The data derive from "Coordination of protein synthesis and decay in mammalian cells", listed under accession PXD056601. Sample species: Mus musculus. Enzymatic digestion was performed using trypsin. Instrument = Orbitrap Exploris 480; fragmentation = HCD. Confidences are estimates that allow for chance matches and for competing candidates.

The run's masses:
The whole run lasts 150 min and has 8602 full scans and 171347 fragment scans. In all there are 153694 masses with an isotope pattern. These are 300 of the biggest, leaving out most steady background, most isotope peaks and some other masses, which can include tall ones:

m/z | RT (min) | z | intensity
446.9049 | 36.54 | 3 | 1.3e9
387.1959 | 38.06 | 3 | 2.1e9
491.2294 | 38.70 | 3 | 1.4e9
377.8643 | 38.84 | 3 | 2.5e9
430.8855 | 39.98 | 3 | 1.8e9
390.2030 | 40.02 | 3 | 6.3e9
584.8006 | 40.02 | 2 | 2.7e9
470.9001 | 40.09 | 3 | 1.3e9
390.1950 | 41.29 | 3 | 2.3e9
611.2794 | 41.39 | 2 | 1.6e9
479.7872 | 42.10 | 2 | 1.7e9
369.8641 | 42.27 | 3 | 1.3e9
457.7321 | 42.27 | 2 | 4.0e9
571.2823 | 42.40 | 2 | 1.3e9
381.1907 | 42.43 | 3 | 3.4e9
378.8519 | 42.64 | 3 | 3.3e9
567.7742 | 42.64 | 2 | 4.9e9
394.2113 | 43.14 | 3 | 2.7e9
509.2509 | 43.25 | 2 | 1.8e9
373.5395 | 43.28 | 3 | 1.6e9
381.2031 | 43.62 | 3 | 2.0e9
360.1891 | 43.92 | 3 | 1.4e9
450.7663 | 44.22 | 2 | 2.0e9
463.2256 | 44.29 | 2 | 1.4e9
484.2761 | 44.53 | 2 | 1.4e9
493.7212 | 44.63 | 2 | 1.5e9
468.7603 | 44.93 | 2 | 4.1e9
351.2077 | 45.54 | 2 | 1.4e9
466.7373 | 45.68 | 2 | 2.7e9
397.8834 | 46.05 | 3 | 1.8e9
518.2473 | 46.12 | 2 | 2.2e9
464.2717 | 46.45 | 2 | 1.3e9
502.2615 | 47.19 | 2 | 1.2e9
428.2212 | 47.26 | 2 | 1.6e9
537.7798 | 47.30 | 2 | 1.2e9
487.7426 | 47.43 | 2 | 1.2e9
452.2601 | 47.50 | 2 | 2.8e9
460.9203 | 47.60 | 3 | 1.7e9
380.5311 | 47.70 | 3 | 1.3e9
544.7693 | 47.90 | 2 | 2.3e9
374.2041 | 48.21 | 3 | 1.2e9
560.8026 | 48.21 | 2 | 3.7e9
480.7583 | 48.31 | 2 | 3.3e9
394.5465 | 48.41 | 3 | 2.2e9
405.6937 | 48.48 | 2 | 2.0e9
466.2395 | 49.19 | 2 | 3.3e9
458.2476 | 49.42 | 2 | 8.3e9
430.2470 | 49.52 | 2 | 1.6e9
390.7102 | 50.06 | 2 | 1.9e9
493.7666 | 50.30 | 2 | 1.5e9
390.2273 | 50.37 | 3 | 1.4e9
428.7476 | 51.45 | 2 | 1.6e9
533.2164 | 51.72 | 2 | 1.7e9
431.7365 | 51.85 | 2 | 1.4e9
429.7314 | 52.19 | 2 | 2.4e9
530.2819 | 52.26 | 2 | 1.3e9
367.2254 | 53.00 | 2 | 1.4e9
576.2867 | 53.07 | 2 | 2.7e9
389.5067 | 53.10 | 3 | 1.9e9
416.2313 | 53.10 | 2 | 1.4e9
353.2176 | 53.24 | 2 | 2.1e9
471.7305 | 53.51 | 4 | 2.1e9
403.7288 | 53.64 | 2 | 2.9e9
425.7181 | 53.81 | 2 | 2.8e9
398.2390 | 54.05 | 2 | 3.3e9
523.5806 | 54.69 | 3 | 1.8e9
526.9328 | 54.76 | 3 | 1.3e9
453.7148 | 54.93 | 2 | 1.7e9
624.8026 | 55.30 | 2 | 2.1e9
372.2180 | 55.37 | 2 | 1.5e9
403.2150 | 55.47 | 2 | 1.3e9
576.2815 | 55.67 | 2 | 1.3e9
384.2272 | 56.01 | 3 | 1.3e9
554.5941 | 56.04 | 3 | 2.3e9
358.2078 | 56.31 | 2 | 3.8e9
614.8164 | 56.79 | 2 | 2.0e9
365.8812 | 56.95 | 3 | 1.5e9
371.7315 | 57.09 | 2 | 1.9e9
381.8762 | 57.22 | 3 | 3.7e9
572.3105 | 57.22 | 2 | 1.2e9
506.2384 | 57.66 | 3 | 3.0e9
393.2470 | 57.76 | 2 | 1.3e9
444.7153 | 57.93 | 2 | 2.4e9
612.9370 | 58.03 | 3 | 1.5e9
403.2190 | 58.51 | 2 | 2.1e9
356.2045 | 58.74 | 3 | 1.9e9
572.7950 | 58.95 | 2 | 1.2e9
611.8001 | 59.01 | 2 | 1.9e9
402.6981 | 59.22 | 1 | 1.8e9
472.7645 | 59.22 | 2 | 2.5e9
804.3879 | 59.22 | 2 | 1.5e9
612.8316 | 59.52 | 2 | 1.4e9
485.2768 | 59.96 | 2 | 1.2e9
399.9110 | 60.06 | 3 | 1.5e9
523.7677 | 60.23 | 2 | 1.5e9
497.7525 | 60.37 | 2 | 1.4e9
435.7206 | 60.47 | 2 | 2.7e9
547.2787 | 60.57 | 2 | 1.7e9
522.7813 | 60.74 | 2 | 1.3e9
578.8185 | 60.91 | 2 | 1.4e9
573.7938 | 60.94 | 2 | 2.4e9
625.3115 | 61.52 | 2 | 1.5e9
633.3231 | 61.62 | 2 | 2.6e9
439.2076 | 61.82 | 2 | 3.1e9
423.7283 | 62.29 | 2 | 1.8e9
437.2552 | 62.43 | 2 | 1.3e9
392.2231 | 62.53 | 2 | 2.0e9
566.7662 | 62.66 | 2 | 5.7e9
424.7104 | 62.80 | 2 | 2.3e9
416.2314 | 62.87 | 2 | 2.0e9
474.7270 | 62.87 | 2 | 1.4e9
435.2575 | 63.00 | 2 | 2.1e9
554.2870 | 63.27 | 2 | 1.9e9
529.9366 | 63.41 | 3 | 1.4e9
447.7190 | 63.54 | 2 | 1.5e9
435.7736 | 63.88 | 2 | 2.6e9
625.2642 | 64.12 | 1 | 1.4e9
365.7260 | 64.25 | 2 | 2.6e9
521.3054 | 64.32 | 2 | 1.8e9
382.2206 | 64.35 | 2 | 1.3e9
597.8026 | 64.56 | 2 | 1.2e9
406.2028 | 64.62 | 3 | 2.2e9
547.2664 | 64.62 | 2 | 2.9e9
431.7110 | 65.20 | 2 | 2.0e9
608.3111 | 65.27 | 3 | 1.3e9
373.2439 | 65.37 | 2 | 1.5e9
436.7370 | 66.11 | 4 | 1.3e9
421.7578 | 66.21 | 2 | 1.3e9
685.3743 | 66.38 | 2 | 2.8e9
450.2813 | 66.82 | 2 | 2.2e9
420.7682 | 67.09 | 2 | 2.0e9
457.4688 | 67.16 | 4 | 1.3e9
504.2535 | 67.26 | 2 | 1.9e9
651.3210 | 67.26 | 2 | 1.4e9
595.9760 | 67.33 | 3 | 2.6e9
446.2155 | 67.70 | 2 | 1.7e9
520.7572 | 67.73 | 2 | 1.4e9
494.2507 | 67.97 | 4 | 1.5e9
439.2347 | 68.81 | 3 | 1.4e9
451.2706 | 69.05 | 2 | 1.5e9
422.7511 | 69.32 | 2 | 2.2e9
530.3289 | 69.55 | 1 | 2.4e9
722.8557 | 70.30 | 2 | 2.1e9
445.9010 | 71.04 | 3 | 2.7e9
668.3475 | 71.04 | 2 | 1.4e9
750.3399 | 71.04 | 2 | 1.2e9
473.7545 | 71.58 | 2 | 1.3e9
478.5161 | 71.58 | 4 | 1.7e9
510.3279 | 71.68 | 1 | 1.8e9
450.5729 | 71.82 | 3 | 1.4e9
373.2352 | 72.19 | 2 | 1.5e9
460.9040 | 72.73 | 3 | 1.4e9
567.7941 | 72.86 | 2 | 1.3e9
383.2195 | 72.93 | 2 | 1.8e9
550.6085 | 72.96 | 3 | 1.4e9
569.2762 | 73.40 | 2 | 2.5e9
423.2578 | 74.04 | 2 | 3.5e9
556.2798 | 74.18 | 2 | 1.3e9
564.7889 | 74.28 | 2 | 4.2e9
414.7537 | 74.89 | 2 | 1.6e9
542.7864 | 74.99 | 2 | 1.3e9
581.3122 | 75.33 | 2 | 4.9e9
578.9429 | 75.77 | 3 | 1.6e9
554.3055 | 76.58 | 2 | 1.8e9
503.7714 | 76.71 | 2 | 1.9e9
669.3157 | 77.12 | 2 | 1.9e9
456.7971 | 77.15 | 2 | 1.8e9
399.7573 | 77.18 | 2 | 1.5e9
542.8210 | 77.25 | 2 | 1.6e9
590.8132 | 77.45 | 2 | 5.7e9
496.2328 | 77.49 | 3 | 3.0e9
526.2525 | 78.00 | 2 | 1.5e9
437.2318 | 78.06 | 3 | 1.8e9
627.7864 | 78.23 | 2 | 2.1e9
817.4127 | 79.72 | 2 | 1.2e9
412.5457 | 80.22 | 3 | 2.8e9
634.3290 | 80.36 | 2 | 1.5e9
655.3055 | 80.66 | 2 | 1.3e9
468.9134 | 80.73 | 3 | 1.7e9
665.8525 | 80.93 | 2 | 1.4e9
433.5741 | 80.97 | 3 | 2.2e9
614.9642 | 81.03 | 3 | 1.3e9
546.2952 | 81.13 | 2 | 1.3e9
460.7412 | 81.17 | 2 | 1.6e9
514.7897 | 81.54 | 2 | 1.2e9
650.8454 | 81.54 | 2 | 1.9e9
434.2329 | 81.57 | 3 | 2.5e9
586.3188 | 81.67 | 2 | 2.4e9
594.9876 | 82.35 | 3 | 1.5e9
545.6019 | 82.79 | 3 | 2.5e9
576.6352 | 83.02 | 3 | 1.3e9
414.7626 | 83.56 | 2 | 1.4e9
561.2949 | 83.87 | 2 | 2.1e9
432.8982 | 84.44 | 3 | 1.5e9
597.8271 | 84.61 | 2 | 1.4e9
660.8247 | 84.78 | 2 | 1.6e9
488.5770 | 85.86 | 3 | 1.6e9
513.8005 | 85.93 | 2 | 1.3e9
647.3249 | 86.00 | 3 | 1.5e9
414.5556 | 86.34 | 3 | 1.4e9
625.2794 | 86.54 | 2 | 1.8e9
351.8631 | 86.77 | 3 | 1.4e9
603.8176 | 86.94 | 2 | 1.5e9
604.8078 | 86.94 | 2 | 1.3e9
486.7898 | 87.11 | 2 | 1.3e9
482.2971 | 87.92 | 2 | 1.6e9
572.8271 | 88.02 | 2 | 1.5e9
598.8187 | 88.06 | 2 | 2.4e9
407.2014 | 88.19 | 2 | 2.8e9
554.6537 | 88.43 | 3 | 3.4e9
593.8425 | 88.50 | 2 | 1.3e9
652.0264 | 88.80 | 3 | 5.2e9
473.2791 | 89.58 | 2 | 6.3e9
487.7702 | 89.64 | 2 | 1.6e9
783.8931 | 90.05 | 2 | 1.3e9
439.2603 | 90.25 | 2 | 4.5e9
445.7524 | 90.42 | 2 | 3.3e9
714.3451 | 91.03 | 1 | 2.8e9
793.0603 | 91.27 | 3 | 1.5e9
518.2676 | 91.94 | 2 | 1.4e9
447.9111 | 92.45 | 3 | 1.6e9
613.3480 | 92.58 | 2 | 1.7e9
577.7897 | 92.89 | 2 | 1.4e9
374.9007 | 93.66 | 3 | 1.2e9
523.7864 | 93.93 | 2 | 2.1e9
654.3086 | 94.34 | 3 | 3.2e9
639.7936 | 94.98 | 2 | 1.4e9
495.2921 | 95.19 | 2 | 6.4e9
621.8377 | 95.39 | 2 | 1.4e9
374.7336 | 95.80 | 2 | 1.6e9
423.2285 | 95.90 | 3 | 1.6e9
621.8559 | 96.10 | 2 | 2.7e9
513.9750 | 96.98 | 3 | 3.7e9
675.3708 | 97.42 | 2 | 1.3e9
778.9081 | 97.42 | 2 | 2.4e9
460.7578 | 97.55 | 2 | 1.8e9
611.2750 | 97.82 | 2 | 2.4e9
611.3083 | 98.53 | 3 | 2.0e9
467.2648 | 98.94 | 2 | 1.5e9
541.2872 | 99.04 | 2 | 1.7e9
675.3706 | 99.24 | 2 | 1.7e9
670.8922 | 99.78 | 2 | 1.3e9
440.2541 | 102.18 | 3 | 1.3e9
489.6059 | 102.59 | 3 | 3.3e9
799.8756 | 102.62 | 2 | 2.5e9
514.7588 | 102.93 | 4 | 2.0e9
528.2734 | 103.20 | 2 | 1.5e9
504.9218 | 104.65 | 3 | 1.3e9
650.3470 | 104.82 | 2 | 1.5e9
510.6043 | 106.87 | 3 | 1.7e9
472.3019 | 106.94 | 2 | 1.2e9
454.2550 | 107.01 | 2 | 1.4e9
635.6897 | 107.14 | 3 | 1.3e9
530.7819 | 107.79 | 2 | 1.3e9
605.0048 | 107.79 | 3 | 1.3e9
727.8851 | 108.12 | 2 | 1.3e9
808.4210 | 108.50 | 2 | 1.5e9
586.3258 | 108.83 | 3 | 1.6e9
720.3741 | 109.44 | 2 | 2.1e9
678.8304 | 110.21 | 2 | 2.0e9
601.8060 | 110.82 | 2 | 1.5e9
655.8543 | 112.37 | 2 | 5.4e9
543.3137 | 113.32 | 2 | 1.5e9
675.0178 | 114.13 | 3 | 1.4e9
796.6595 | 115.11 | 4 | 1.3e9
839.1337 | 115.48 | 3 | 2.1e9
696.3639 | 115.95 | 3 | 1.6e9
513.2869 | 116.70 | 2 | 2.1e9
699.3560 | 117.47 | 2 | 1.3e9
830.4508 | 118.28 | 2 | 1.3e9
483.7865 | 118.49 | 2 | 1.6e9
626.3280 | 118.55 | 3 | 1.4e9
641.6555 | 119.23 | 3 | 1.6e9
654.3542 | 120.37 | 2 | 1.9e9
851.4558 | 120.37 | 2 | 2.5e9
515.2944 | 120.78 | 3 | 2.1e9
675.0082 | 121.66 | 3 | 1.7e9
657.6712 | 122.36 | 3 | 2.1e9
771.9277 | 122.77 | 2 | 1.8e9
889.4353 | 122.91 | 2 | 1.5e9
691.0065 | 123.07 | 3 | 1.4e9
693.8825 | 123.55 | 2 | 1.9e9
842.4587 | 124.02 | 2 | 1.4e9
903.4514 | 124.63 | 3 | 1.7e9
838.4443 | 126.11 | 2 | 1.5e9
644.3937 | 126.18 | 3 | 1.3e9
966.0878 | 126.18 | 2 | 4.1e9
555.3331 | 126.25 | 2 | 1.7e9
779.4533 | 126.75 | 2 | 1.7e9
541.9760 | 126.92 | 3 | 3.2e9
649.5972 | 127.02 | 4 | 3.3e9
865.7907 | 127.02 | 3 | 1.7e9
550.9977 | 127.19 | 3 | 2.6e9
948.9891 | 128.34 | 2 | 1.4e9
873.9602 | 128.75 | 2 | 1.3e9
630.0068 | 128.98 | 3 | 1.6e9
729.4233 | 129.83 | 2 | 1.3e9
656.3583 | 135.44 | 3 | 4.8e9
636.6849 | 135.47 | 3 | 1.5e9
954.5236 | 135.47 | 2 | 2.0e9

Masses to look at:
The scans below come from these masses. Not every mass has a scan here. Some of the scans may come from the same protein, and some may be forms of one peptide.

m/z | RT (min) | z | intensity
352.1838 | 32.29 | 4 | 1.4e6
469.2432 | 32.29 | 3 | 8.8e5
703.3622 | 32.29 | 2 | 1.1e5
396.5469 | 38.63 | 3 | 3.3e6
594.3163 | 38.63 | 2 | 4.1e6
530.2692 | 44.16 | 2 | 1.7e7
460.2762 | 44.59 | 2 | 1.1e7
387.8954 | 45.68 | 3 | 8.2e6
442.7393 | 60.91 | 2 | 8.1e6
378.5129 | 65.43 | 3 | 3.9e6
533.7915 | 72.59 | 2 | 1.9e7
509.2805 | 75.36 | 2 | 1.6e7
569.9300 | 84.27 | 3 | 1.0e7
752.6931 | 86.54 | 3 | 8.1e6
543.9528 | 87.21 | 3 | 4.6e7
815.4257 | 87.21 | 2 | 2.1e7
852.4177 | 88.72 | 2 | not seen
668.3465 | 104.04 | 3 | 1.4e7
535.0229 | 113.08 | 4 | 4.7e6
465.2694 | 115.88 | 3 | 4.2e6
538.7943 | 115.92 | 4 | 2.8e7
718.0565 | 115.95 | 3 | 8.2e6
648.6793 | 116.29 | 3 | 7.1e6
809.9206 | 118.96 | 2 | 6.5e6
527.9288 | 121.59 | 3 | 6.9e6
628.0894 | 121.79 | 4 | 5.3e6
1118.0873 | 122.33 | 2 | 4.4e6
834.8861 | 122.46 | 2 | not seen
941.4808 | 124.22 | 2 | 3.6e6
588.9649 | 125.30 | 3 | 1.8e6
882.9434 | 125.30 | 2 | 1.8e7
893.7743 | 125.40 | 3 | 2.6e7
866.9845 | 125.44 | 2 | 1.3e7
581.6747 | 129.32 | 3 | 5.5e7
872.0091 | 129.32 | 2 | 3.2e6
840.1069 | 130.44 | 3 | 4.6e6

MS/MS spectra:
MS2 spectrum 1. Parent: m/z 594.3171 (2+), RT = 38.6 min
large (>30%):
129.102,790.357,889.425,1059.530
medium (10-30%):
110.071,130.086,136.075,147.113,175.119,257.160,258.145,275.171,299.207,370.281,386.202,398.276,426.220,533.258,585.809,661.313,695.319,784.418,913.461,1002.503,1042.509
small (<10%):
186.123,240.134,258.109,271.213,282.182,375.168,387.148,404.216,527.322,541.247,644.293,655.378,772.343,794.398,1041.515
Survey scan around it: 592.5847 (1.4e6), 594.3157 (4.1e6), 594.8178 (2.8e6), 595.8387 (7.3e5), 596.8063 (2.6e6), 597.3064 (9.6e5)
Peak annotations:
* 147.113 = y1
* 275.171 = y2
* 404.216 = y3
* 533.258 = y4
* 661.313 = y5
* 790.357 = y6
* 889.425 = y7
* 1002.503 = y8
* 1059.530 = y9
* 186.123 = b2
* 299.207 = b3
* 398.276 = b4
* 527.322 = b5
* 655.378 = b6
* 784.418 = b7
* 913.461 = b8
* 1041.515 = b9
* 129.102 = y1-H2O
* 130.086 = y1-NH3
* 257.160 = y2-H2O
* 258.145 = y2-NH3
* 386.202 = y3-H2O
* 644.293 = y5-NH3
* 772.343 = y6-H2O
* 1042.509 = y9-NH3
* 282.182 = b3-NH3
* 271.213 = a3
* 370.281 = a4
* 258.109 = internal EQ
* 387.148 = internal EQE
Leading candidate: KGIVEQEEQK, 99%

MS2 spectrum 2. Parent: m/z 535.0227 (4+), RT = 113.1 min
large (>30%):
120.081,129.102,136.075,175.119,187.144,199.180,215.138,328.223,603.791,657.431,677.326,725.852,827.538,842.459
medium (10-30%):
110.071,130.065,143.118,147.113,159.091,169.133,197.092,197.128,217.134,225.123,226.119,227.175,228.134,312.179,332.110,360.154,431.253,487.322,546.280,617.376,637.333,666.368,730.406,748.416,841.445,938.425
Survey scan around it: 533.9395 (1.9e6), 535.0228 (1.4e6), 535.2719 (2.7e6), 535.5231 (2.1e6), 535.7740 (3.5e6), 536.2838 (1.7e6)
Peak annotations:
* 147.113 = y1
* 617.376 = y5
* 748.416 = y6
* 431.253 = y7++
* 546.280 = y9++
* 603.791 = y10++
* 677.326 = y11++
* 725.852 = y12++
* 215.138 = b2
* 328.223 = b3
* 129.102 = y1-H2O
* 730.406 = y6-H2O
* 197.128 = b2-H2O
* 187.144 = a2
* 199.180 = internal II-CO
* 227.175 = internal II
* 360.154 = internal DPF
* 120.081 = imm F
Leading candidate: TIILMDPFDDDLMKRGEK, 99%

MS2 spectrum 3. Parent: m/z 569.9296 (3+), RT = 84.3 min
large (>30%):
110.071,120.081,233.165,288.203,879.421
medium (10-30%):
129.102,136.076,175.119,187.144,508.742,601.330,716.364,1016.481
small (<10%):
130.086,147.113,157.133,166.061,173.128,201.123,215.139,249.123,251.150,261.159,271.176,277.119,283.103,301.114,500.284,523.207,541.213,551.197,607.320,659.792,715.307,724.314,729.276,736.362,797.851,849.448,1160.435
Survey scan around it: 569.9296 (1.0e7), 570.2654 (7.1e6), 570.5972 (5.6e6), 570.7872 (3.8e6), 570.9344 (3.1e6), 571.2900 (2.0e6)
Peak annotations:
* 175.119 = y1
* 288.203 = y2
* 500.284 = y4
* 601.330 = y5
* 716.364 = y6
* 879.421 = y7
* 1016.481 = y8
* 508.742 = y8++
* 659.792 = y11++
* 724.314 = y12++
* 797.851 = y13++
* 261.159 = b2
* 271.176 = y2-NH3
* 715.307 = y12-H2O++
* 233.165 = a2
* 249.123 = internal FE-CO
* 277.119 = internal FE
* 283.103 = internal EGN-H2O
* 301.114 = internal EGN
* 110.071 = imm H
* 120.081 = imm F
* 136.076 = imm Y
Leading candidate: LFEGNMHYDTPDIR, 99%

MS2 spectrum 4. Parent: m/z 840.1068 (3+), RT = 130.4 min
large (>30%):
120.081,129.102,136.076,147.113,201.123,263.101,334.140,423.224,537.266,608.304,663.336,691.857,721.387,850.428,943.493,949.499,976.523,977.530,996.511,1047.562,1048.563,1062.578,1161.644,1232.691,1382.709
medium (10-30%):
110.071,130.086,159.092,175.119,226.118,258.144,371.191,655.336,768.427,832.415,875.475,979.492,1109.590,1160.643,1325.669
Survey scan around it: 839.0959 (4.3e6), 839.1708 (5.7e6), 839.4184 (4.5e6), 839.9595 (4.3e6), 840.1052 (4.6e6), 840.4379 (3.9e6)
Peak annotations:
* 147.113 = y1
* 423.224 = y3
* 537.266 = y4
* 608.304 = y5
* 721.387 = y6
* 850.428 = y7
* 949.499 = y8
* 1062.578 = y9
* 655.336 = b6
* 768.427 = b7
* 996.511 = b10
* 1109.590 = b11
* 1325.669 = b13
* 663.336 = b13++
* 129.102 = y1-H2O
* 130.086 = y1-NH3
* 258.144 = y2-H2O
* 832.415 = y7-H2O
* 979.492 = b10-NH3
* 226.118 = internal PQ
* 120.081 = imm F
Leading candidate: KAPQETLNGGITDMLVELANFEK, 90%

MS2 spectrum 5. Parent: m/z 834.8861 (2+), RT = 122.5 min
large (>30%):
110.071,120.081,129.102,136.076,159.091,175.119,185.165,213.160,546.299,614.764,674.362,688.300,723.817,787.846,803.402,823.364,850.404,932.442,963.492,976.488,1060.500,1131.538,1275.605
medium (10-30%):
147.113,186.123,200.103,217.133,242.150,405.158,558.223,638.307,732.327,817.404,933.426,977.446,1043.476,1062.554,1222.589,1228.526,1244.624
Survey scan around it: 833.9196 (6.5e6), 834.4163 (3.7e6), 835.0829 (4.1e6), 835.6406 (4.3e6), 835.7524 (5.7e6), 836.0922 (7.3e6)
Peak annotations:
* 175.119 = y1
* 850.404 = y7
* 963.492 = y8
* 1062.554 = y9
* 1222.589 = y10
* 120.081 = imm F
Leading candidate: SDPFC[Carbamidomethyl]VLFIEDNGR, 90%

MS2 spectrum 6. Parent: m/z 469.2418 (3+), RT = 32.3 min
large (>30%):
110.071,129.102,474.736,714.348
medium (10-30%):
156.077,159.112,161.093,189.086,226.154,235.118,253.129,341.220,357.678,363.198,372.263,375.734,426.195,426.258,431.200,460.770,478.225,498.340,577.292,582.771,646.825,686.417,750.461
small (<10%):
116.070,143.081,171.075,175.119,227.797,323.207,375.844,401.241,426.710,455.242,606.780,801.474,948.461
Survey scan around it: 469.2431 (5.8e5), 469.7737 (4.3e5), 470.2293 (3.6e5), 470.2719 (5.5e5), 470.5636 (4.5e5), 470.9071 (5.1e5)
Peak annotations:
* 175.119 = y1
* 363.198 = y3
* 478.225 = y4
* 577.292 = y5
* 714.348 = y6
* 357.678 = y6++
* 948.461 = y8
* 474.736 = y8++
* 582.771 = y10++
* 646.825 = y11++
* 110.071 = imm H
Leading candidate: LKSEPHHVDTSR, 99%

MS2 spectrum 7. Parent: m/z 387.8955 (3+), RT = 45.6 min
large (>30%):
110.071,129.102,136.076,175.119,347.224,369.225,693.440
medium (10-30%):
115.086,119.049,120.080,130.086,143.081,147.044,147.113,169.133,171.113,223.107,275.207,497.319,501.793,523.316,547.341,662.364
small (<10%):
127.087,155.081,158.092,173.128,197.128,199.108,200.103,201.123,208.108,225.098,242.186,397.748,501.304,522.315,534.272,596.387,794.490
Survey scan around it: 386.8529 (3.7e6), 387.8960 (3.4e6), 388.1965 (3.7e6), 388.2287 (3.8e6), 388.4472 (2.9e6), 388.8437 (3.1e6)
Peak annotations:
* 175.119 = y1
* 369.225 = y3
* 497.319 = y4
* 596.387 = y5
* 693.440 = y6
* 347.224 = y6++
* 794.490 = y7
* 397.748 = y7++
* 143.081 = b2
* 158.092 = y1-NH3
* 501.793 = y9-NH3++
* 115.086 = a2
Leading candidate: AAQPTPVKPPR, 99%

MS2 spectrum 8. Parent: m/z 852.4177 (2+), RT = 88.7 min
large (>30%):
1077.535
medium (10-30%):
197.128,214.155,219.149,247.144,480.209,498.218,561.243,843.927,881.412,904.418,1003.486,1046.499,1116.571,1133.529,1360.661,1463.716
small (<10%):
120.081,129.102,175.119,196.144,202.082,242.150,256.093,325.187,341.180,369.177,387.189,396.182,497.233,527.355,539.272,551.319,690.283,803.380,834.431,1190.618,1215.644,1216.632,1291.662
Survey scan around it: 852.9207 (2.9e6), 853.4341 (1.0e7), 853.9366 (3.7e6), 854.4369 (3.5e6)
Peak annotations:
* 175.119 = y1
* 561.243 = y4
* 690.283 = y5
* 904.418 = y7
* 1003.486 = y8
* 1116.571 = y9
* 1215.644 = y10
* 202.082 = b2
* 387.189 = internal TGEV
Leading candidate: SNTGEVIVTLEPC[Carbamidomethyl]ER, 99%

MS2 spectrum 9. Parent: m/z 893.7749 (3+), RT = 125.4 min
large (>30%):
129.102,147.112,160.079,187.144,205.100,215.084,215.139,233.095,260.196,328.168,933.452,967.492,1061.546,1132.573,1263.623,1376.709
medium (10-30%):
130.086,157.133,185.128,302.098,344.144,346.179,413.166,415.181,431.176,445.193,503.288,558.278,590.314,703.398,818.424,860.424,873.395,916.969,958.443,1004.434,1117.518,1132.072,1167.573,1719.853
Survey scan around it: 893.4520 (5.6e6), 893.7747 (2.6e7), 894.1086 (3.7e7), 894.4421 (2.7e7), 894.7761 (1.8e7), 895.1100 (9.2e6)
Peak annotations:
* 147.112 = y1
* 260.196 = y2
* 590.314 = y6
* 703.398 = y7
* 818.424 = y8
* 933.452 = y9
* 1061.546 = y10
* 1132.573 = y11
* 1263.623 = y12
* 1376.709 = y13
* 1719.853 = y16
* 860.424 = y16++
* 916.969 = y17++
* 967.492 = y18++
* 1167.573 = y22++
* 233.095 = b2
* 346.179 = b3
* 129.102 = y1-H2O
* 130.086 = y1-NH3
* 558.278 = y11-NH3++
* 215.084 = b2-H2O
* 328.168 = b3-H2O
* 205.100 = a2
* 157.133 = internal LA-CO
* 185.128 = internal LA
* 187.144 = internal TL-CO
* 215.139 = internal TL
* 302.098 = internal ADD
* 344.144 = internal LDD
* 415.181 = internal LADD
* 431.176 = internal DDVT
* 445.193 = internal TLDD
Leading candidate: MTLADDVTLDDLIMAKDDLSGADIK, 99%

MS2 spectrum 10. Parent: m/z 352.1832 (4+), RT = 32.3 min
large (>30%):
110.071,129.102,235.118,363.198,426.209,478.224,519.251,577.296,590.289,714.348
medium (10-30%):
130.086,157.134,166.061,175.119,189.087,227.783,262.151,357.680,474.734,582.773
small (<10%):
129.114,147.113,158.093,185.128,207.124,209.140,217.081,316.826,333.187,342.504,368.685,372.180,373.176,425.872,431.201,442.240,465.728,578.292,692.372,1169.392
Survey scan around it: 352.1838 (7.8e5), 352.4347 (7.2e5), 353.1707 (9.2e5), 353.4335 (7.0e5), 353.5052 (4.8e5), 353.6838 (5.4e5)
The same neutral mass as scan 6, in a different charge state and at about the same time. Recurring here: that scan's y1, y3, y4, y5, y6, y6++, y8++ and y10++.
Peak annotations:
* 175.119 = y1
* 262.151 = y2
* 363.198 = y3
* 478.224 = y4
* 577.296 = y5
* 714.348 = y6
* 357.680 = y6++
* 426.209 = y7++
* 474.734 = y8++
* 316.826 = y8+++
* 582.773 = y10++
* 692.372 = b6
* 158.093 = y1-NH3
* 465.728 = y8-H2O++
* 189.087 = internal TS
* 207.124 = internal PH-CO
* 217.081 = internal SE
* 235.118 = internal PH
* 372.180 = internal PHH
* 110.071 = imm H
* 129.114 = imm R
Leading candidate: LKSEPHHVDTSR, 99%

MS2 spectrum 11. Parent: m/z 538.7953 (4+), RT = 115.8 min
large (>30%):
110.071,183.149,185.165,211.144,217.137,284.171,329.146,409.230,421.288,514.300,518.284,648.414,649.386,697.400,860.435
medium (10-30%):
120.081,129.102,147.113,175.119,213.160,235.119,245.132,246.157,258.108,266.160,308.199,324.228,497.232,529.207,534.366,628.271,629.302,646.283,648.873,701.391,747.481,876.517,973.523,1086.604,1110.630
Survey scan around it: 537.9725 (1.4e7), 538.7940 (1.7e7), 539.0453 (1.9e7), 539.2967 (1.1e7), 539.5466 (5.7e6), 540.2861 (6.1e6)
Peak annotations:
* 147.113 = y1
* 284.171 = y2
* 518.284 = y4
* 860.435 = y7
* 973.523 = y8
* 1086.604 = y9
* 648.873 = y11++
* 697.400 = y12++
* 258.108 = b2
* 329.146 = b3
* 646.283 = b6
* 129.102 = y1-H2O
* 266.160 = y2-H2O
* 497.232 = b5-H2O
* 628.271 = b6-H2O
* 183.149 = internal IP-CO
* 211.144 = internal IP
* 217.137 = internal MI-CO
* 235.119 = internal PH
* 245.132 = internal MI
* 324.228 = internal PLL
* 534.366 = internal PPLLL
* 110.071 = imm H
Leading candidate: QEAVSMIPPLLLNVEPHHK, 99%

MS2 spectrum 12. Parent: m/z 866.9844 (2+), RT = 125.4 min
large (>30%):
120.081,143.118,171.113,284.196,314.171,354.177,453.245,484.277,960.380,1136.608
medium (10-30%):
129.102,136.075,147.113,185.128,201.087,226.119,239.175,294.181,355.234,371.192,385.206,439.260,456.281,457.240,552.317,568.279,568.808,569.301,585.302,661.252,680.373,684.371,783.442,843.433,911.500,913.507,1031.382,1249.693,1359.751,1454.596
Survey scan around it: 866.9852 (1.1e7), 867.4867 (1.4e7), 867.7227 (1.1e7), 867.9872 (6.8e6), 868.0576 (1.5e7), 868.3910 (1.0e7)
Peak annotations:
* 147.113 = y1
* 294.181 = y2
* 457.240 = y3
* 585.302 = y4
* 684.371 = y5
* 783.442 = y6
* 911.500 = y7
* 1136.608 = y9
* 568.808 = y9++
* 1249.693 = y10
* 171.113 = b2
* 284.196 = b3
* 355.234 = b4
* 484.277 = b5
* 129.102 = y1-H2O
* 568.279 = y4-NH3
* 143.118 = a2
* 456.281 = a5
* 185.128 = internal LA
* 201.087 = internal AE
* 226.119 = internal PQ
* 314.171 = internal LAE
* 354.177 = internal PQQ
* 453.245 = internal PQQV
* 552.317 = internal PQQVV
* 680.373 = internal PQQVVQ
* 120.081 = imm F
* 136.075 = imm Y
Leading candidate: AVLAELPQQVVQYFK, 99%

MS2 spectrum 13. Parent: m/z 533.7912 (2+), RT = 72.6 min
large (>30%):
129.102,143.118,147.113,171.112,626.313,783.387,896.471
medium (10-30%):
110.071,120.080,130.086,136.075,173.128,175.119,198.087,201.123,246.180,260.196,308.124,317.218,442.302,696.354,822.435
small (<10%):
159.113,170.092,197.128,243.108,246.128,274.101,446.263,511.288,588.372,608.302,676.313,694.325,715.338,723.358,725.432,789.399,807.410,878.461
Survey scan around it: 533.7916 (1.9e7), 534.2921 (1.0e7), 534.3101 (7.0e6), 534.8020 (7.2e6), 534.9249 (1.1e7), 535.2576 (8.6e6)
Peak annotations:
* 147.113 = y1
* 260.196 = y2
* 317.218 = y3
* 446.263 = y4
* 696.354 = y6
* 783.387 = y7
* 896.471 = y8
* 171.112 = b2
* 129.102 = y1-H2O
* 130.086 = y1-NH3
* 878.461 = y8-H2O
* 143.118 = a2
* 173.128 = internal LS-CO
* 201.123 = internal LS
* 274.101 = internal SEG
* 136.075 = imm Y
Leading candidate: AVLSYSEGLK, 99%

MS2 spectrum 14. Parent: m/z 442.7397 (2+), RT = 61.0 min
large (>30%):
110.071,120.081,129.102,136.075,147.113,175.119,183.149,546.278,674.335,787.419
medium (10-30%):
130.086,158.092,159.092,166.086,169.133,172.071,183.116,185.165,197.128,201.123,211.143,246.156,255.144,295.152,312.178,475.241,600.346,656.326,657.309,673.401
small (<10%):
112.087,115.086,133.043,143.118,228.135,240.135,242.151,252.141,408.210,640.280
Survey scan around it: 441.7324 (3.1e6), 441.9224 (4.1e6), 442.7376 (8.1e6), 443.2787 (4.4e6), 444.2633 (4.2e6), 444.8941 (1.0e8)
Peak annotations:
* 175.119 = y1
* 475.241 = y3
* 546.278 = y4
* 158.092 = y1-NH3
* 110.071 = imm H
* 112.087 = imm R-NH3
* 136.075 = imm Y
Leading candidate: QPIAHYR, 80% or QPIAYHR, 5%
These differ by one swap of neighbours.

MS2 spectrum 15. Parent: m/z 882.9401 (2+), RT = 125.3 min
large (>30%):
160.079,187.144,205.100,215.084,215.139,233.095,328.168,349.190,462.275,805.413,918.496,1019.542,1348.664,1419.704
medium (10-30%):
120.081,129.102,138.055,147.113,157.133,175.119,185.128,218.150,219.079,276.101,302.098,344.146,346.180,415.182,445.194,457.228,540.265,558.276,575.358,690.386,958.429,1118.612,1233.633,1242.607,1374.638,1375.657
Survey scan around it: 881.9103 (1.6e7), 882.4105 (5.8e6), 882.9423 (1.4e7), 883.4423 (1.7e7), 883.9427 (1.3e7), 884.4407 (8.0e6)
Against scan 9, this peptide measures about 914.44 Da lighter. Recurring here: that scan's b2, b3 and y1. Moved by the same mass: scan 9's y12 to 349.190 (y3 here), y13 to 462.275 (y4 here), y16 to 805.413 (y7 here).
Peak annotations:
* 147.113 = y1
* 218.150 = y2
* 349.190 = y3
* 462.275 = y4
* 575.358 = y5
* 690.386 = y6
* 805.413 = y7
* 918.496 = y8
* 1019.542 = y9
* 1118.612 = y10
* 1233.633 = y11
* 1348.664 = y12
* 1419.704 = y13
* 233.095 = b2
* 346.180 = b3
* 129.102 = y1-H2O
* 215.084 = b2-H2O
* 328.168 = b3-H2O
* 205.100 = a2
* 157.133 = internal LA-CO
* 185.128 = internal LA
* 187.144 = internal TL-CO
* 215.139 = internal TL
* 302.098 = internal ADD
* 344.146 = internal LDD
* 415.182 = internal LADD
* 445.194 = internal TLDD
* 457.228 = internal LDDL
Leading candidate: MTLADDVTLDDLIMAK, 99%

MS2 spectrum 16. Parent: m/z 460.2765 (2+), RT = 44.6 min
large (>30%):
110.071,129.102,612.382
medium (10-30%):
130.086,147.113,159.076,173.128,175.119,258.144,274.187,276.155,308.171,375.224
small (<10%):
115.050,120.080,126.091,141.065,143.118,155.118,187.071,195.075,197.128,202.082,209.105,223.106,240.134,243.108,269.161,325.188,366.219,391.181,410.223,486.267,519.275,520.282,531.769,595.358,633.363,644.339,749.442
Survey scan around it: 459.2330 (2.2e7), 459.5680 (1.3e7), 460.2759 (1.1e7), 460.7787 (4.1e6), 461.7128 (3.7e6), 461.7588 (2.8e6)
Peak annotations:
* 175.119 = y1
* 612.382 = y5
* 749.442 = y6
* 375.224 = y6++
* 308.171 = b3
* 595.358 = y5-NH3
* 143.118 = a2
* 197.128 = internal PV
* 209.105 = internal AH
* 325.188 = internal PVQ
* 110.071 = imm H
Leading candidate: VAHPVQLR, 90%

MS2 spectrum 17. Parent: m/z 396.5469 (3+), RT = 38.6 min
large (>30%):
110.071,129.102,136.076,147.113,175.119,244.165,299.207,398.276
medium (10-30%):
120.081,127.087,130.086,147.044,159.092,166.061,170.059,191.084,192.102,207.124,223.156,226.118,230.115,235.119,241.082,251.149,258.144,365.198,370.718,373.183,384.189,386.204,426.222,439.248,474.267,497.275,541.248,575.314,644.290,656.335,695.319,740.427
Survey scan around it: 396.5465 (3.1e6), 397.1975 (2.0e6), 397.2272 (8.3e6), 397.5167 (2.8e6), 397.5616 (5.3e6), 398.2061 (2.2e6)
The same neutral mass as scan 1, at another charge and at about the same time. Shared peaks include scan 1's b3, b4 and y1.
Peak annotations:
* 147.113 = y1
* 299.207 = b3
* 398.276 = b4
* 129.102 = y1-H2O
* 130.086 = y1-NH3
* 258.144 = y2-NH3
* 386.204 = y3-H2O
* 644.290 = y5-NH3
Leading candidate: KGIVEQEEQK, 90%

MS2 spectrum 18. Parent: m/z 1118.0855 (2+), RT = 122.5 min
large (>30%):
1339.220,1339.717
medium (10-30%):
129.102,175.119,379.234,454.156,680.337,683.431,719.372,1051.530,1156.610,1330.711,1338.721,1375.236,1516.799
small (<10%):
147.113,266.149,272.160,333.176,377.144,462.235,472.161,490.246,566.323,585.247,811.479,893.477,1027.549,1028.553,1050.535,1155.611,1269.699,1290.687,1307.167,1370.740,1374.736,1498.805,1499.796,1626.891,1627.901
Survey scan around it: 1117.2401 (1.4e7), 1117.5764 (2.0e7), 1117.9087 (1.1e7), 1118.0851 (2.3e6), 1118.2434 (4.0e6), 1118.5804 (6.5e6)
Peak annotations:
* 147.113 = y1
* 333.176 = y3
* 1050.535 = y9
* 1516.799 = y14
* 377.144 = b4
* 719.372 = b7
* 129.102 = y1-H2O
* 1051.530 = y9 isotope
Leading candidate: GFGDLKTPAGLQVLNDYLADK, 90%

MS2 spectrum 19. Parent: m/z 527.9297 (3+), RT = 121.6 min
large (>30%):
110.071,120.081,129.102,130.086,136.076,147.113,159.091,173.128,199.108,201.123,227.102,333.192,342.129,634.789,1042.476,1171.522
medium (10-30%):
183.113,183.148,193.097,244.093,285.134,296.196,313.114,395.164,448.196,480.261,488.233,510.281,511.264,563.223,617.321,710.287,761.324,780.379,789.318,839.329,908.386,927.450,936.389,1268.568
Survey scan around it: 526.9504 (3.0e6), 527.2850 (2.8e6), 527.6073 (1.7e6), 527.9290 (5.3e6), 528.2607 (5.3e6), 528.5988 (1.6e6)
Peak annotations:
* 147.113 = y1
* 333.192 = y2
* 480.261 = y3
* 617.321 = y4
* 780.379 = y5
* 927.450 = y6
* 1042.476 = y7
* 1171.522 = y8
* 1268.568 = y9
* 634.789 = y9++
* 201.123 = b2
* 129.102 = y1-H2O
* 130.086 = y1-NH3
* 183.113 = b2-H2O
* 296.196 = b3-H2O
* 173.128 = a2
* 199.108 = internal PE-CO
* 227.102 = internal PE
* 285.134 = internal HF
* 342.129 = internal PED
* 448.196 = internal FYH
* 563.223 = internal DFYH
* 789.318 = internal PEDFYH
* 110.071 = imm H
* 120.081 = imm F
* 136.076 = imm Y
* 159.091 = imm W
Leading candidate: LSLPEDFYHFWK, 99%

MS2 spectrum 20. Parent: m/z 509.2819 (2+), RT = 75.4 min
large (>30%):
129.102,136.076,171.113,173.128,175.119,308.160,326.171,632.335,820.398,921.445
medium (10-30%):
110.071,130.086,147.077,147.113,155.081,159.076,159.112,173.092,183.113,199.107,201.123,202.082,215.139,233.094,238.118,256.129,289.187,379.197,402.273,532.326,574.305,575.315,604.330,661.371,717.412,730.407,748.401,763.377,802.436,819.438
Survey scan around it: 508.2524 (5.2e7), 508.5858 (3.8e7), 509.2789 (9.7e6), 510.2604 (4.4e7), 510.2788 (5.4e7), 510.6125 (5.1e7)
Peak annotations:
* 147.113 = y1
* 289.187 = y3
* 402.273 = y4
* 730.407 = y7
* 129.102 = y1-H2O
* 130.086 = y1-NH3
* 201.123 = y2-NH3
* 147.077 = a2
Leading candidate: SSLNDVLAAK, 90%

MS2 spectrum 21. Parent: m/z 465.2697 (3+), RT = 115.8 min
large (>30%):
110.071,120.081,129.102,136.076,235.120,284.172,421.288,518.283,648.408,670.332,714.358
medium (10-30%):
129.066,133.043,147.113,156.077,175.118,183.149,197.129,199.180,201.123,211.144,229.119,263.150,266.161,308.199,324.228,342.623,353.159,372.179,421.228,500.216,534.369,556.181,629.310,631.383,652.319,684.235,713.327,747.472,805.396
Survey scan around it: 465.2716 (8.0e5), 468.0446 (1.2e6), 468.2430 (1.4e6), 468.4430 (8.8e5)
Compared with scan 11, this peptide measures about 758.36 Da lighter. The peaks in common include scan 11's y1, y2 and y4.
Peak annotations:
* 147.113 = y1
* 284.172 = y2
* 421.228 = y3
* 518.283 = y4
* 308.199 = b3
* 421.288 = b4
* 534.369 = b5
* 648.408 = b6
* 747.472 = b7
* 129.102 = y1-H2O
* 266.161 = y2-H2O
* 629.310 = y5-H2O
* 631.383 = b6-NH3
* 324.228 = internal PLL
* 372.179 = internal PHH
* 110.071 = imm H
Leading candidate: PPLLLNVEPHHK, 99%

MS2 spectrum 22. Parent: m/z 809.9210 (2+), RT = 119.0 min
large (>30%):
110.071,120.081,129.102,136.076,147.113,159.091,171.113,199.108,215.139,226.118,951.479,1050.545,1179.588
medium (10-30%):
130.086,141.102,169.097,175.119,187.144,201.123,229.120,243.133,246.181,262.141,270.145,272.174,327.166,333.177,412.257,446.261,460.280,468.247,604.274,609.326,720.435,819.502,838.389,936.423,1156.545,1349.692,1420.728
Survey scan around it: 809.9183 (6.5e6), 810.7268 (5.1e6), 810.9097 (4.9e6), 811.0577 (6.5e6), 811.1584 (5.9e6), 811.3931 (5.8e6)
Against scan 18, the neutral mass is about 616.33 Da lighter. The peaks in common include that scan's y1, y3 and y9.
Peak annotations:
* 147.113 = y1
* 262.141 = y2
* 333.177 = y3
* 446.261 = y4
* 609.326 = y5
* 838.389 = y7
* 951.479 = y8
* 1050.545 = y9
* 1179.588 = y10
* 1349.692 = y12
* 1420.728 = y13
* 199.108 = b2
* 270.145 = b3
* 327.166 = b4
* 129.102 = y1-H2O
* 130.086 = y1-NH3
* 1156.545 = b11-NH3
* 171.113 = a2
* 141.102 = internal PA-CO
* 169.097 = internal PA
* 201.123 = internal Q[Deamidated]V-CO
* 215.139 = internal LQ[Deamidated]-CO
* 226.118 = internal PAG
* 229.120 = internal Q[Deamidated]V
* 243.133 = internal LQ[Deamidated]
* 468.247 = internal PAGLQ[Deamidated]
* 136.076 = imm Y
Leading candidate: TPAGLQ[Deamidated]VLNDYLADK, 99%

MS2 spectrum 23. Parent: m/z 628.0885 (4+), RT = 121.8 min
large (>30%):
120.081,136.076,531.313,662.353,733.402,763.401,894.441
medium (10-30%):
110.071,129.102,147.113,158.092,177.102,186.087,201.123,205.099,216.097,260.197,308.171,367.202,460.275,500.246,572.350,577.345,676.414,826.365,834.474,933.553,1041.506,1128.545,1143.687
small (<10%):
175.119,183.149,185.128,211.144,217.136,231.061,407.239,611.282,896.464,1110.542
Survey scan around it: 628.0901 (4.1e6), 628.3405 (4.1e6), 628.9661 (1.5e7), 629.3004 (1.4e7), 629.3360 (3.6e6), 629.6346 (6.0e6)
Peak annotations:
* 147.113 = y1
* 834.474 = y7
* 1143.687 = y10
* 308.171 = b3
* 407.239 = b4
* 577.345 = b6
* 676.414 = b7
* 129.102 = y1-H2O
* 110.071 = imm H
Leading candidate: VHAVIGVLMDDTDPLVTVMKVEK, 90%
Probable second peptide in the scan: NATNVEQSFMTMAAEIK/3 at m/z 628.97, with b2 186.087, y2 260.197, y4 460.275, b5 500.246, y5 531.313, y6 662.353, y7 763.401, y8 894.441, y9 1041.506, y10 1128.545

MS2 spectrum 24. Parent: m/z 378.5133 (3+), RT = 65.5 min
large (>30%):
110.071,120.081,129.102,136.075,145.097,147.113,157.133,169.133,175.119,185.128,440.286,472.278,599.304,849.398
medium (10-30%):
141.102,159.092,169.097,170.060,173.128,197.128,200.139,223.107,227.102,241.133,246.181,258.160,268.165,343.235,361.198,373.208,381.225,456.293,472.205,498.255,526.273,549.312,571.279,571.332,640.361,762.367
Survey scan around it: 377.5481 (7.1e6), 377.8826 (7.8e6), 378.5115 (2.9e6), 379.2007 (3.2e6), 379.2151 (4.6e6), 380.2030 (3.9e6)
Peak annotations:
* 175.119 = y1
* 120.081 = imm F
* 136.075 = imm Y
Leading candidate: YFEDFEKR, 45% or KGQGGEC[Carbamidomethyl]EIR, 5%
The evidence is split between these peptides.

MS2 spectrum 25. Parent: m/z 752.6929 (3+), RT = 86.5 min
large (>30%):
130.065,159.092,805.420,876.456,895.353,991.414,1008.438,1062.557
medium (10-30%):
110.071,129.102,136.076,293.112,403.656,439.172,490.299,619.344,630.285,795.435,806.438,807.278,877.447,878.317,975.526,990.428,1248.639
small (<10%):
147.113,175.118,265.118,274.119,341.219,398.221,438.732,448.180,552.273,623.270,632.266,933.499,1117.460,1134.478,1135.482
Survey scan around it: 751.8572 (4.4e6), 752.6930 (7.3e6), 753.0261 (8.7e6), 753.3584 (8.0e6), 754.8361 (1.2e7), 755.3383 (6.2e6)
Peak annotations:
* 147.113 = y1
* 490.299 = y4
* 619.344 = y5
* 805.420 = y6
* 876.456 = y7
* 438.732 = y7++
* 975.526 = y8
* 1062.557 = y9
* 1248.639 = y10
* 895.353 = b8
* 448.180 = b8++
* 1008.438 = b9
* 129.102 = y1-H2O
* 403.656 = b7-H2O++
* 439.172 = b8-H2O++
* 990.428 = b9-H2O
* 991.414 = b9-NH3
* 632.266 = b11-H2O++
* 274.119 = internal WS
* 110.071 = imm H
* 159.092 = imm W
Leading candidate: QEQAHDDAIWSVAWETNKK, 99%

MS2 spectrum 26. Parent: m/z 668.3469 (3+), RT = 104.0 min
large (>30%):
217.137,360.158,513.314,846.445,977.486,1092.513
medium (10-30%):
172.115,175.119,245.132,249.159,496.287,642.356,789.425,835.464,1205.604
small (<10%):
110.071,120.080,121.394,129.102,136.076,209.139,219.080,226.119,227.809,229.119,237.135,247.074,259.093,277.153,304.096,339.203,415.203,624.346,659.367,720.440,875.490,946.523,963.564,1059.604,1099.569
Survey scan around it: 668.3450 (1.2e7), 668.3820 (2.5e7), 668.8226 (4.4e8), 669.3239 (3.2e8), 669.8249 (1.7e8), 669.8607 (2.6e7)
Peak annotations: none
Leading candidate: unidentified

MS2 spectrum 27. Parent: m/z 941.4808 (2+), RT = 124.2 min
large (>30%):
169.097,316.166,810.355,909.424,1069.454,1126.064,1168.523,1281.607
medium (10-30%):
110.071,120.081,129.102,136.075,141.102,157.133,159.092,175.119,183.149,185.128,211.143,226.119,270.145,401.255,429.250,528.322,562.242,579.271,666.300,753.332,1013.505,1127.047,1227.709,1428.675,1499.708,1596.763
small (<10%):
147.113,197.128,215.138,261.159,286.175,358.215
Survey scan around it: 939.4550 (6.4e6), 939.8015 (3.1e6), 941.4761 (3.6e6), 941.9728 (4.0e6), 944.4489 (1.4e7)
Peak annotations:
* 175.119 = y1
* 579.271 = y4
* 666.300 = y5
* 753.332 = y6
* 810.355 = y7
* 909.424 = y8
* 1069.454 = y9
* 1168.523 = y10
* 1281.607 = y11
* 1428.675 = y12
* 1499.708 = y13
* 1596.763 = y14
* 185.128 = b2
* 286.175 = b3
* 562.242 = y4-NH3
* 157.133 = a2
* 141.102 = internal PA-CO
* 169.097 = internal PA
* 197.128 = internal LT-H2O
* 215.138 = internal LT
* 261.159 = internal FL
* 270.145 = internal TPA
* 316.166 = internal PAF
* 429.250 = internal PAFL
* 120.081 = imm F
Leading candidate: ALTPAFLVC[Carbamidomethyl]VGSSPFC[Carbamidomethyl]R, 90%

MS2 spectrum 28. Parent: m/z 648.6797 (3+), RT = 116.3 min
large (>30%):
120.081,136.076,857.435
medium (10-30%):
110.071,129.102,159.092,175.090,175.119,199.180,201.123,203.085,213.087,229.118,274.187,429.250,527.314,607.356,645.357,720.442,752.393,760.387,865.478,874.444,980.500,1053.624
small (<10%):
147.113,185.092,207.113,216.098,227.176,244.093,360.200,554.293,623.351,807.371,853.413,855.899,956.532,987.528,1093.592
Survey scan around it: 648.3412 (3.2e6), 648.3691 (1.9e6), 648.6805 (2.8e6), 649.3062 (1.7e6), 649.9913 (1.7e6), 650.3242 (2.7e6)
Peak annotations:
* 175.119 = y1
* 274.187 = y2
* 645.357 = y5
* 857.435 = y7
* 874.444 = b8
* 987.528 = b9
* 120.081 = b3-H2O++
Leading candidate: AGKNEFLNLVPDIEEVR via the M+1 peak, 90%

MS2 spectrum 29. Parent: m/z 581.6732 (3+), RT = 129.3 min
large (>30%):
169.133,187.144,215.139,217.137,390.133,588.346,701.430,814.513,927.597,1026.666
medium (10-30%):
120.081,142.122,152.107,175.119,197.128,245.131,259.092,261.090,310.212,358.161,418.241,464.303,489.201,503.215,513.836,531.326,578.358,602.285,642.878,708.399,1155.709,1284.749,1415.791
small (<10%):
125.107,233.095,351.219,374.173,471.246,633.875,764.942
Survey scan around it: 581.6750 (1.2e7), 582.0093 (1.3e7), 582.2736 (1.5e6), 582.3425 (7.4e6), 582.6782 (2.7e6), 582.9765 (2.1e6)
Peak annotations:
* 175.119 = y1
* 418.241 = y3
* 531.326 = y4
* 588.346 = y5
* 701.430 = y6
* 351.219 = y6++
* 814.513 = y7
* 927.597 = y8
* 464.303 = y8++
* 1026.666 = y9
* 513.836 = y9++
* 1155.709 = y10
* 578.358 = y10++
* 1284.749 = y11
* 642.878 = y11++
* 1415.791 = y12
* 708.399 = y12++
* 764.942 = y13++
* 215.139 = b2
* 633.875 = y11-H2O++
* 197.128 = b2-H2O
* 310.212 = b3-H2O
* 187.144 = a2
* 217.137 = internal LM-CO
* 233.095 = internal ME-CO
* 245.131 = internal LM
* 259.092 = internal EE
* 261.090 = internal ME
* 358.161 = internal EEV
* 374.173 = internal LME
* 390.133 = internal MEE
* 471.246 = internal EEVL
* 489.201 = internal MEEV
* 503.215 = internal LMEE
Leading candidate: LTLMEEVLLLGLKDR, 99%

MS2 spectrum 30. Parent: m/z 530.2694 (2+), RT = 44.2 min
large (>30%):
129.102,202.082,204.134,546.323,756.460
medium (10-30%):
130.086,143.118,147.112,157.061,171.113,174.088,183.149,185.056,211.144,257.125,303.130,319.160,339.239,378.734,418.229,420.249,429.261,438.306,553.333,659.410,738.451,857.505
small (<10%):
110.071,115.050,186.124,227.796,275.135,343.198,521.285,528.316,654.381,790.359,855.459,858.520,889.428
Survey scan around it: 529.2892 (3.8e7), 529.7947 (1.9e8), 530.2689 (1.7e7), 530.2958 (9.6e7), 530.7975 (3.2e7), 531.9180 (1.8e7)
Against scan 1, this peptide measures about 128.10 Da lighter. Recurring here: scan 1's y1, y6 and y7. Moved by the same mass: that scan's b3 to 171.113 (b2 here).
Peak annotations:
* 147.112 = y1
* 790.359 = y6
* 889.428 = y7
* 171.113 = b2
* 129.102 = y1-H2O
* 130.086 = y1-NH3
* 143.118 = a2
Leading candidate: GIVEQEEQK, 90%

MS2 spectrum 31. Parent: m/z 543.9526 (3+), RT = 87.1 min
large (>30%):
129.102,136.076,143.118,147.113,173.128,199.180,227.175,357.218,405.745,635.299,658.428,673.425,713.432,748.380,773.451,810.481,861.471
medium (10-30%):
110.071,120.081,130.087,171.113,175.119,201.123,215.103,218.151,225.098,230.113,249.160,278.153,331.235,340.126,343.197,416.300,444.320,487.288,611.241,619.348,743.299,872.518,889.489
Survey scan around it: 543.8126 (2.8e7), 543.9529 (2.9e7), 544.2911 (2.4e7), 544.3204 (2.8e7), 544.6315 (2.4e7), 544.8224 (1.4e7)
Peak annotations:
* 147.113 = y1
* 218.151 = y2
* 331.235 = y3
* 444.320 = y4
* 673.425 = y6
* 225.098 = b2
* 340.126 = b3
* 743.299 = b7
* 129.102 = y1-H2O
* 130.087 = y1-NH3
* 201.123 = y2-NH3
* 611.241 = b6-H2O
* 110.071 = imm H
Leading candidate: SHDTTSNTLTQLLAK, 99%

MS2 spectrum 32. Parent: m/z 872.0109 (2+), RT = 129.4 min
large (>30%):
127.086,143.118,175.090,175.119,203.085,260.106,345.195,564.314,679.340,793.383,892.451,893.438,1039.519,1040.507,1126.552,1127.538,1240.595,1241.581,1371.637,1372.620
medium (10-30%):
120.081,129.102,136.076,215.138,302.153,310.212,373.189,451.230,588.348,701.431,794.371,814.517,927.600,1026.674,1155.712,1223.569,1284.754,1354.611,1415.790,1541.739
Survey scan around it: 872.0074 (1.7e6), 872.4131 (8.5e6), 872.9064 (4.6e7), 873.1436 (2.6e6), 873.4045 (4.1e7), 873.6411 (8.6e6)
Same neutral mass as scan 29, at another charge and at about the same time. The peaks in common include scan 29's y5, y6, y7, y8, y9, y10, y11 and y12.
Peak annotations:
* 175.119 = y1
* 588.348 = y5
* 701.431 = y6
* 814.517 = y7
* 927.600 = y8
* 1026.674 = y9
* 1155.712 = y10
* 1284.754 = y11
* 1415.790 = y12
* 215.138 = b2
* 310.212 = b3-H2O
Leading candidate: LTLMEEVLLLGLKDR, 99%

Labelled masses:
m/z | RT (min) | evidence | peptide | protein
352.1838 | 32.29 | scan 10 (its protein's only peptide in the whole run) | LKSEPHHVDTSR | Taf5l (rests on one peptide)
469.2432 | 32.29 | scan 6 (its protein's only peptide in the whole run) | LKSEPHHVDTSR | Taf5l (rests on one peptide)
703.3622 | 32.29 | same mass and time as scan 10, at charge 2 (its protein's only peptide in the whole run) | LKSEPHHVDTSR | Taf5l (rests on one peptide)
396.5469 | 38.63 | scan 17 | KGIVEQEEQK | Splicing factor C9orf78 homolog (Q3TQI7)
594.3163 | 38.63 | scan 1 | KGIVEQEEQK | Splicing factor C9orf78 homolog (Q3TQI7)
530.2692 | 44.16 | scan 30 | GIVEQEEQK | Splicing factor C9orf78 homolog (Q3TQI7)
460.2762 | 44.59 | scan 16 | VAHPVQLR | Kif1b
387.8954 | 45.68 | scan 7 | AAQPTPVKPPR | Cavin3
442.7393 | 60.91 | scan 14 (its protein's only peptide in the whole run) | QPIAHYR (uncertain) | Bex1, if the peptide is right (rests on one peptide)
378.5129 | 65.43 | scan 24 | YFEDFEKR (only a guess) | Polb, if the peptide is right
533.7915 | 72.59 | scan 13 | AVLSYSEGLK | Ttc4
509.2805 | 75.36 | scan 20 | SSLNDVLAAK | Ttc4
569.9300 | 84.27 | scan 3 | LFEGNMHYDTPDIR | Nrp2
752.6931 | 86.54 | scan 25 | QEQAHDDAIWSVAWETNKK | Skic8
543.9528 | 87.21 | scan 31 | SHDTTSNTLTQLLAK | Cavin3
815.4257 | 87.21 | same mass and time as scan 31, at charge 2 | SHDTTSNTLTQLLAK | Cavin3
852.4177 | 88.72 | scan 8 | SNTGEVIVTLEPC[Carbamidomethyl]ER | Kif1b
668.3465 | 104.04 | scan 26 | unlabelled | -
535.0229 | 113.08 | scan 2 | TIILMDPFDDDLMKRGEK | Acsl5
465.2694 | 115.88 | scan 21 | PPLLLNVEPHHK | Nsun2
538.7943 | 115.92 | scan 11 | QEAVSMIPPLLLNVEPHHK | Nsun2
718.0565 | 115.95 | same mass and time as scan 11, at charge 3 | QEAVSMIPPLLLNVEPHHK | Nsun2
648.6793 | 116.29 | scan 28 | AGKNEFLNLVPDIEEVR via the M+1 peak | Kif1b
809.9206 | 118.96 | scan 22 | TPAGLQ[Deamidated]VLNDYLADK | Eef1b
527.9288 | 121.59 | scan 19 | LSLPEDFYHFWK | Hpf1
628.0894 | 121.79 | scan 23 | VHAVIGVLMDDTDPLVTVMKVEK | Psmc1
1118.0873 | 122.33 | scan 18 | GFGDLKTPAGLQVLNDYLADK | Eef1b
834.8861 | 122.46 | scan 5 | SDPFC[Carbamidomethyl]VLFIEDNGR | Cpne2
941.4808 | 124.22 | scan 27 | ALTPAFLVC[Carbamidomethyl]VGSSPFC[Carbamidomethyl]R | Ttc4
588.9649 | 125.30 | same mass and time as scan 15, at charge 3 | MTLADDVTLDDLIMAK | Psmc1
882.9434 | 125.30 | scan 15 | MTLADDVTLDDLIMAK | Psmc1
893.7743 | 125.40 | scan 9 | MTLADDVTLDDLIMAKDDLSGADIK | Psmc1
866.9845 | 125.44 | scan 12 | AVLAELPQQVVQYFK | Cpne2
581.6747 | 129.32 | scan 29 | LTLMEEVLLLGLKDR | Golph3
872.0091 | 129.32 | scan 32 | LTLMEEVLLLGLKDR | Golph3
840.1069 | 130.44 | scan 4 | KAPQETLNGGITDMLVELANFEK | Polb

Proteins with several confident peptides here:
- Scans 1, 17 and 30: 2 peptides of Splicing factor C9orf78 homolog (Q3TQI7). These scans cover residues 127-136 of its 289 residues.
- Scans 5 and 12: 2 peptides of Copine-2 (Cpne2, P59108). These scans cover residues 44-57 and 522-536 of its 548 residues.
- Scans 7 and 31: 2 peptides of Caveolae-associated protein 3 (Cavin3, Q91VJ2). These scans cover residues 70-84 and 198-208 of its 260 residues.
- Scans 8, 16 and 28: 3 peptides of Kinesin-like protein KIF1B (Kif1b, Q60575). These scans cover residues 588-602, 612-619 and 1681-1697 of its 1816 residues.
- Scans 9, 15 and 23: 3 peptides of 26S proteasome regulatory subunit 4 (Psmc1, P62192). These scans cover residues 156-178 and 372-396 of its 440 residues.
- Scans 11 and 21: 2 peptides of RNA cytosine C(5)-methyltransferase NSUN2 (Nsun2, Q1HFZ0). These scans cover residues 161-179 of its 757 residues.
- Scans 13, 20 and 27: 3 peptides of Tetratricopeptide repeat protein 4 (Ttc4, Q8R3H9). These scans cover residues 98-107, 135-144 and 360-376 of its 386 residues.
- Scans 18 and 22: 2 peptides of Elongation factor 1-beta (Eef1b, O70251). These scans cover residues 2-22 of its 225 residues.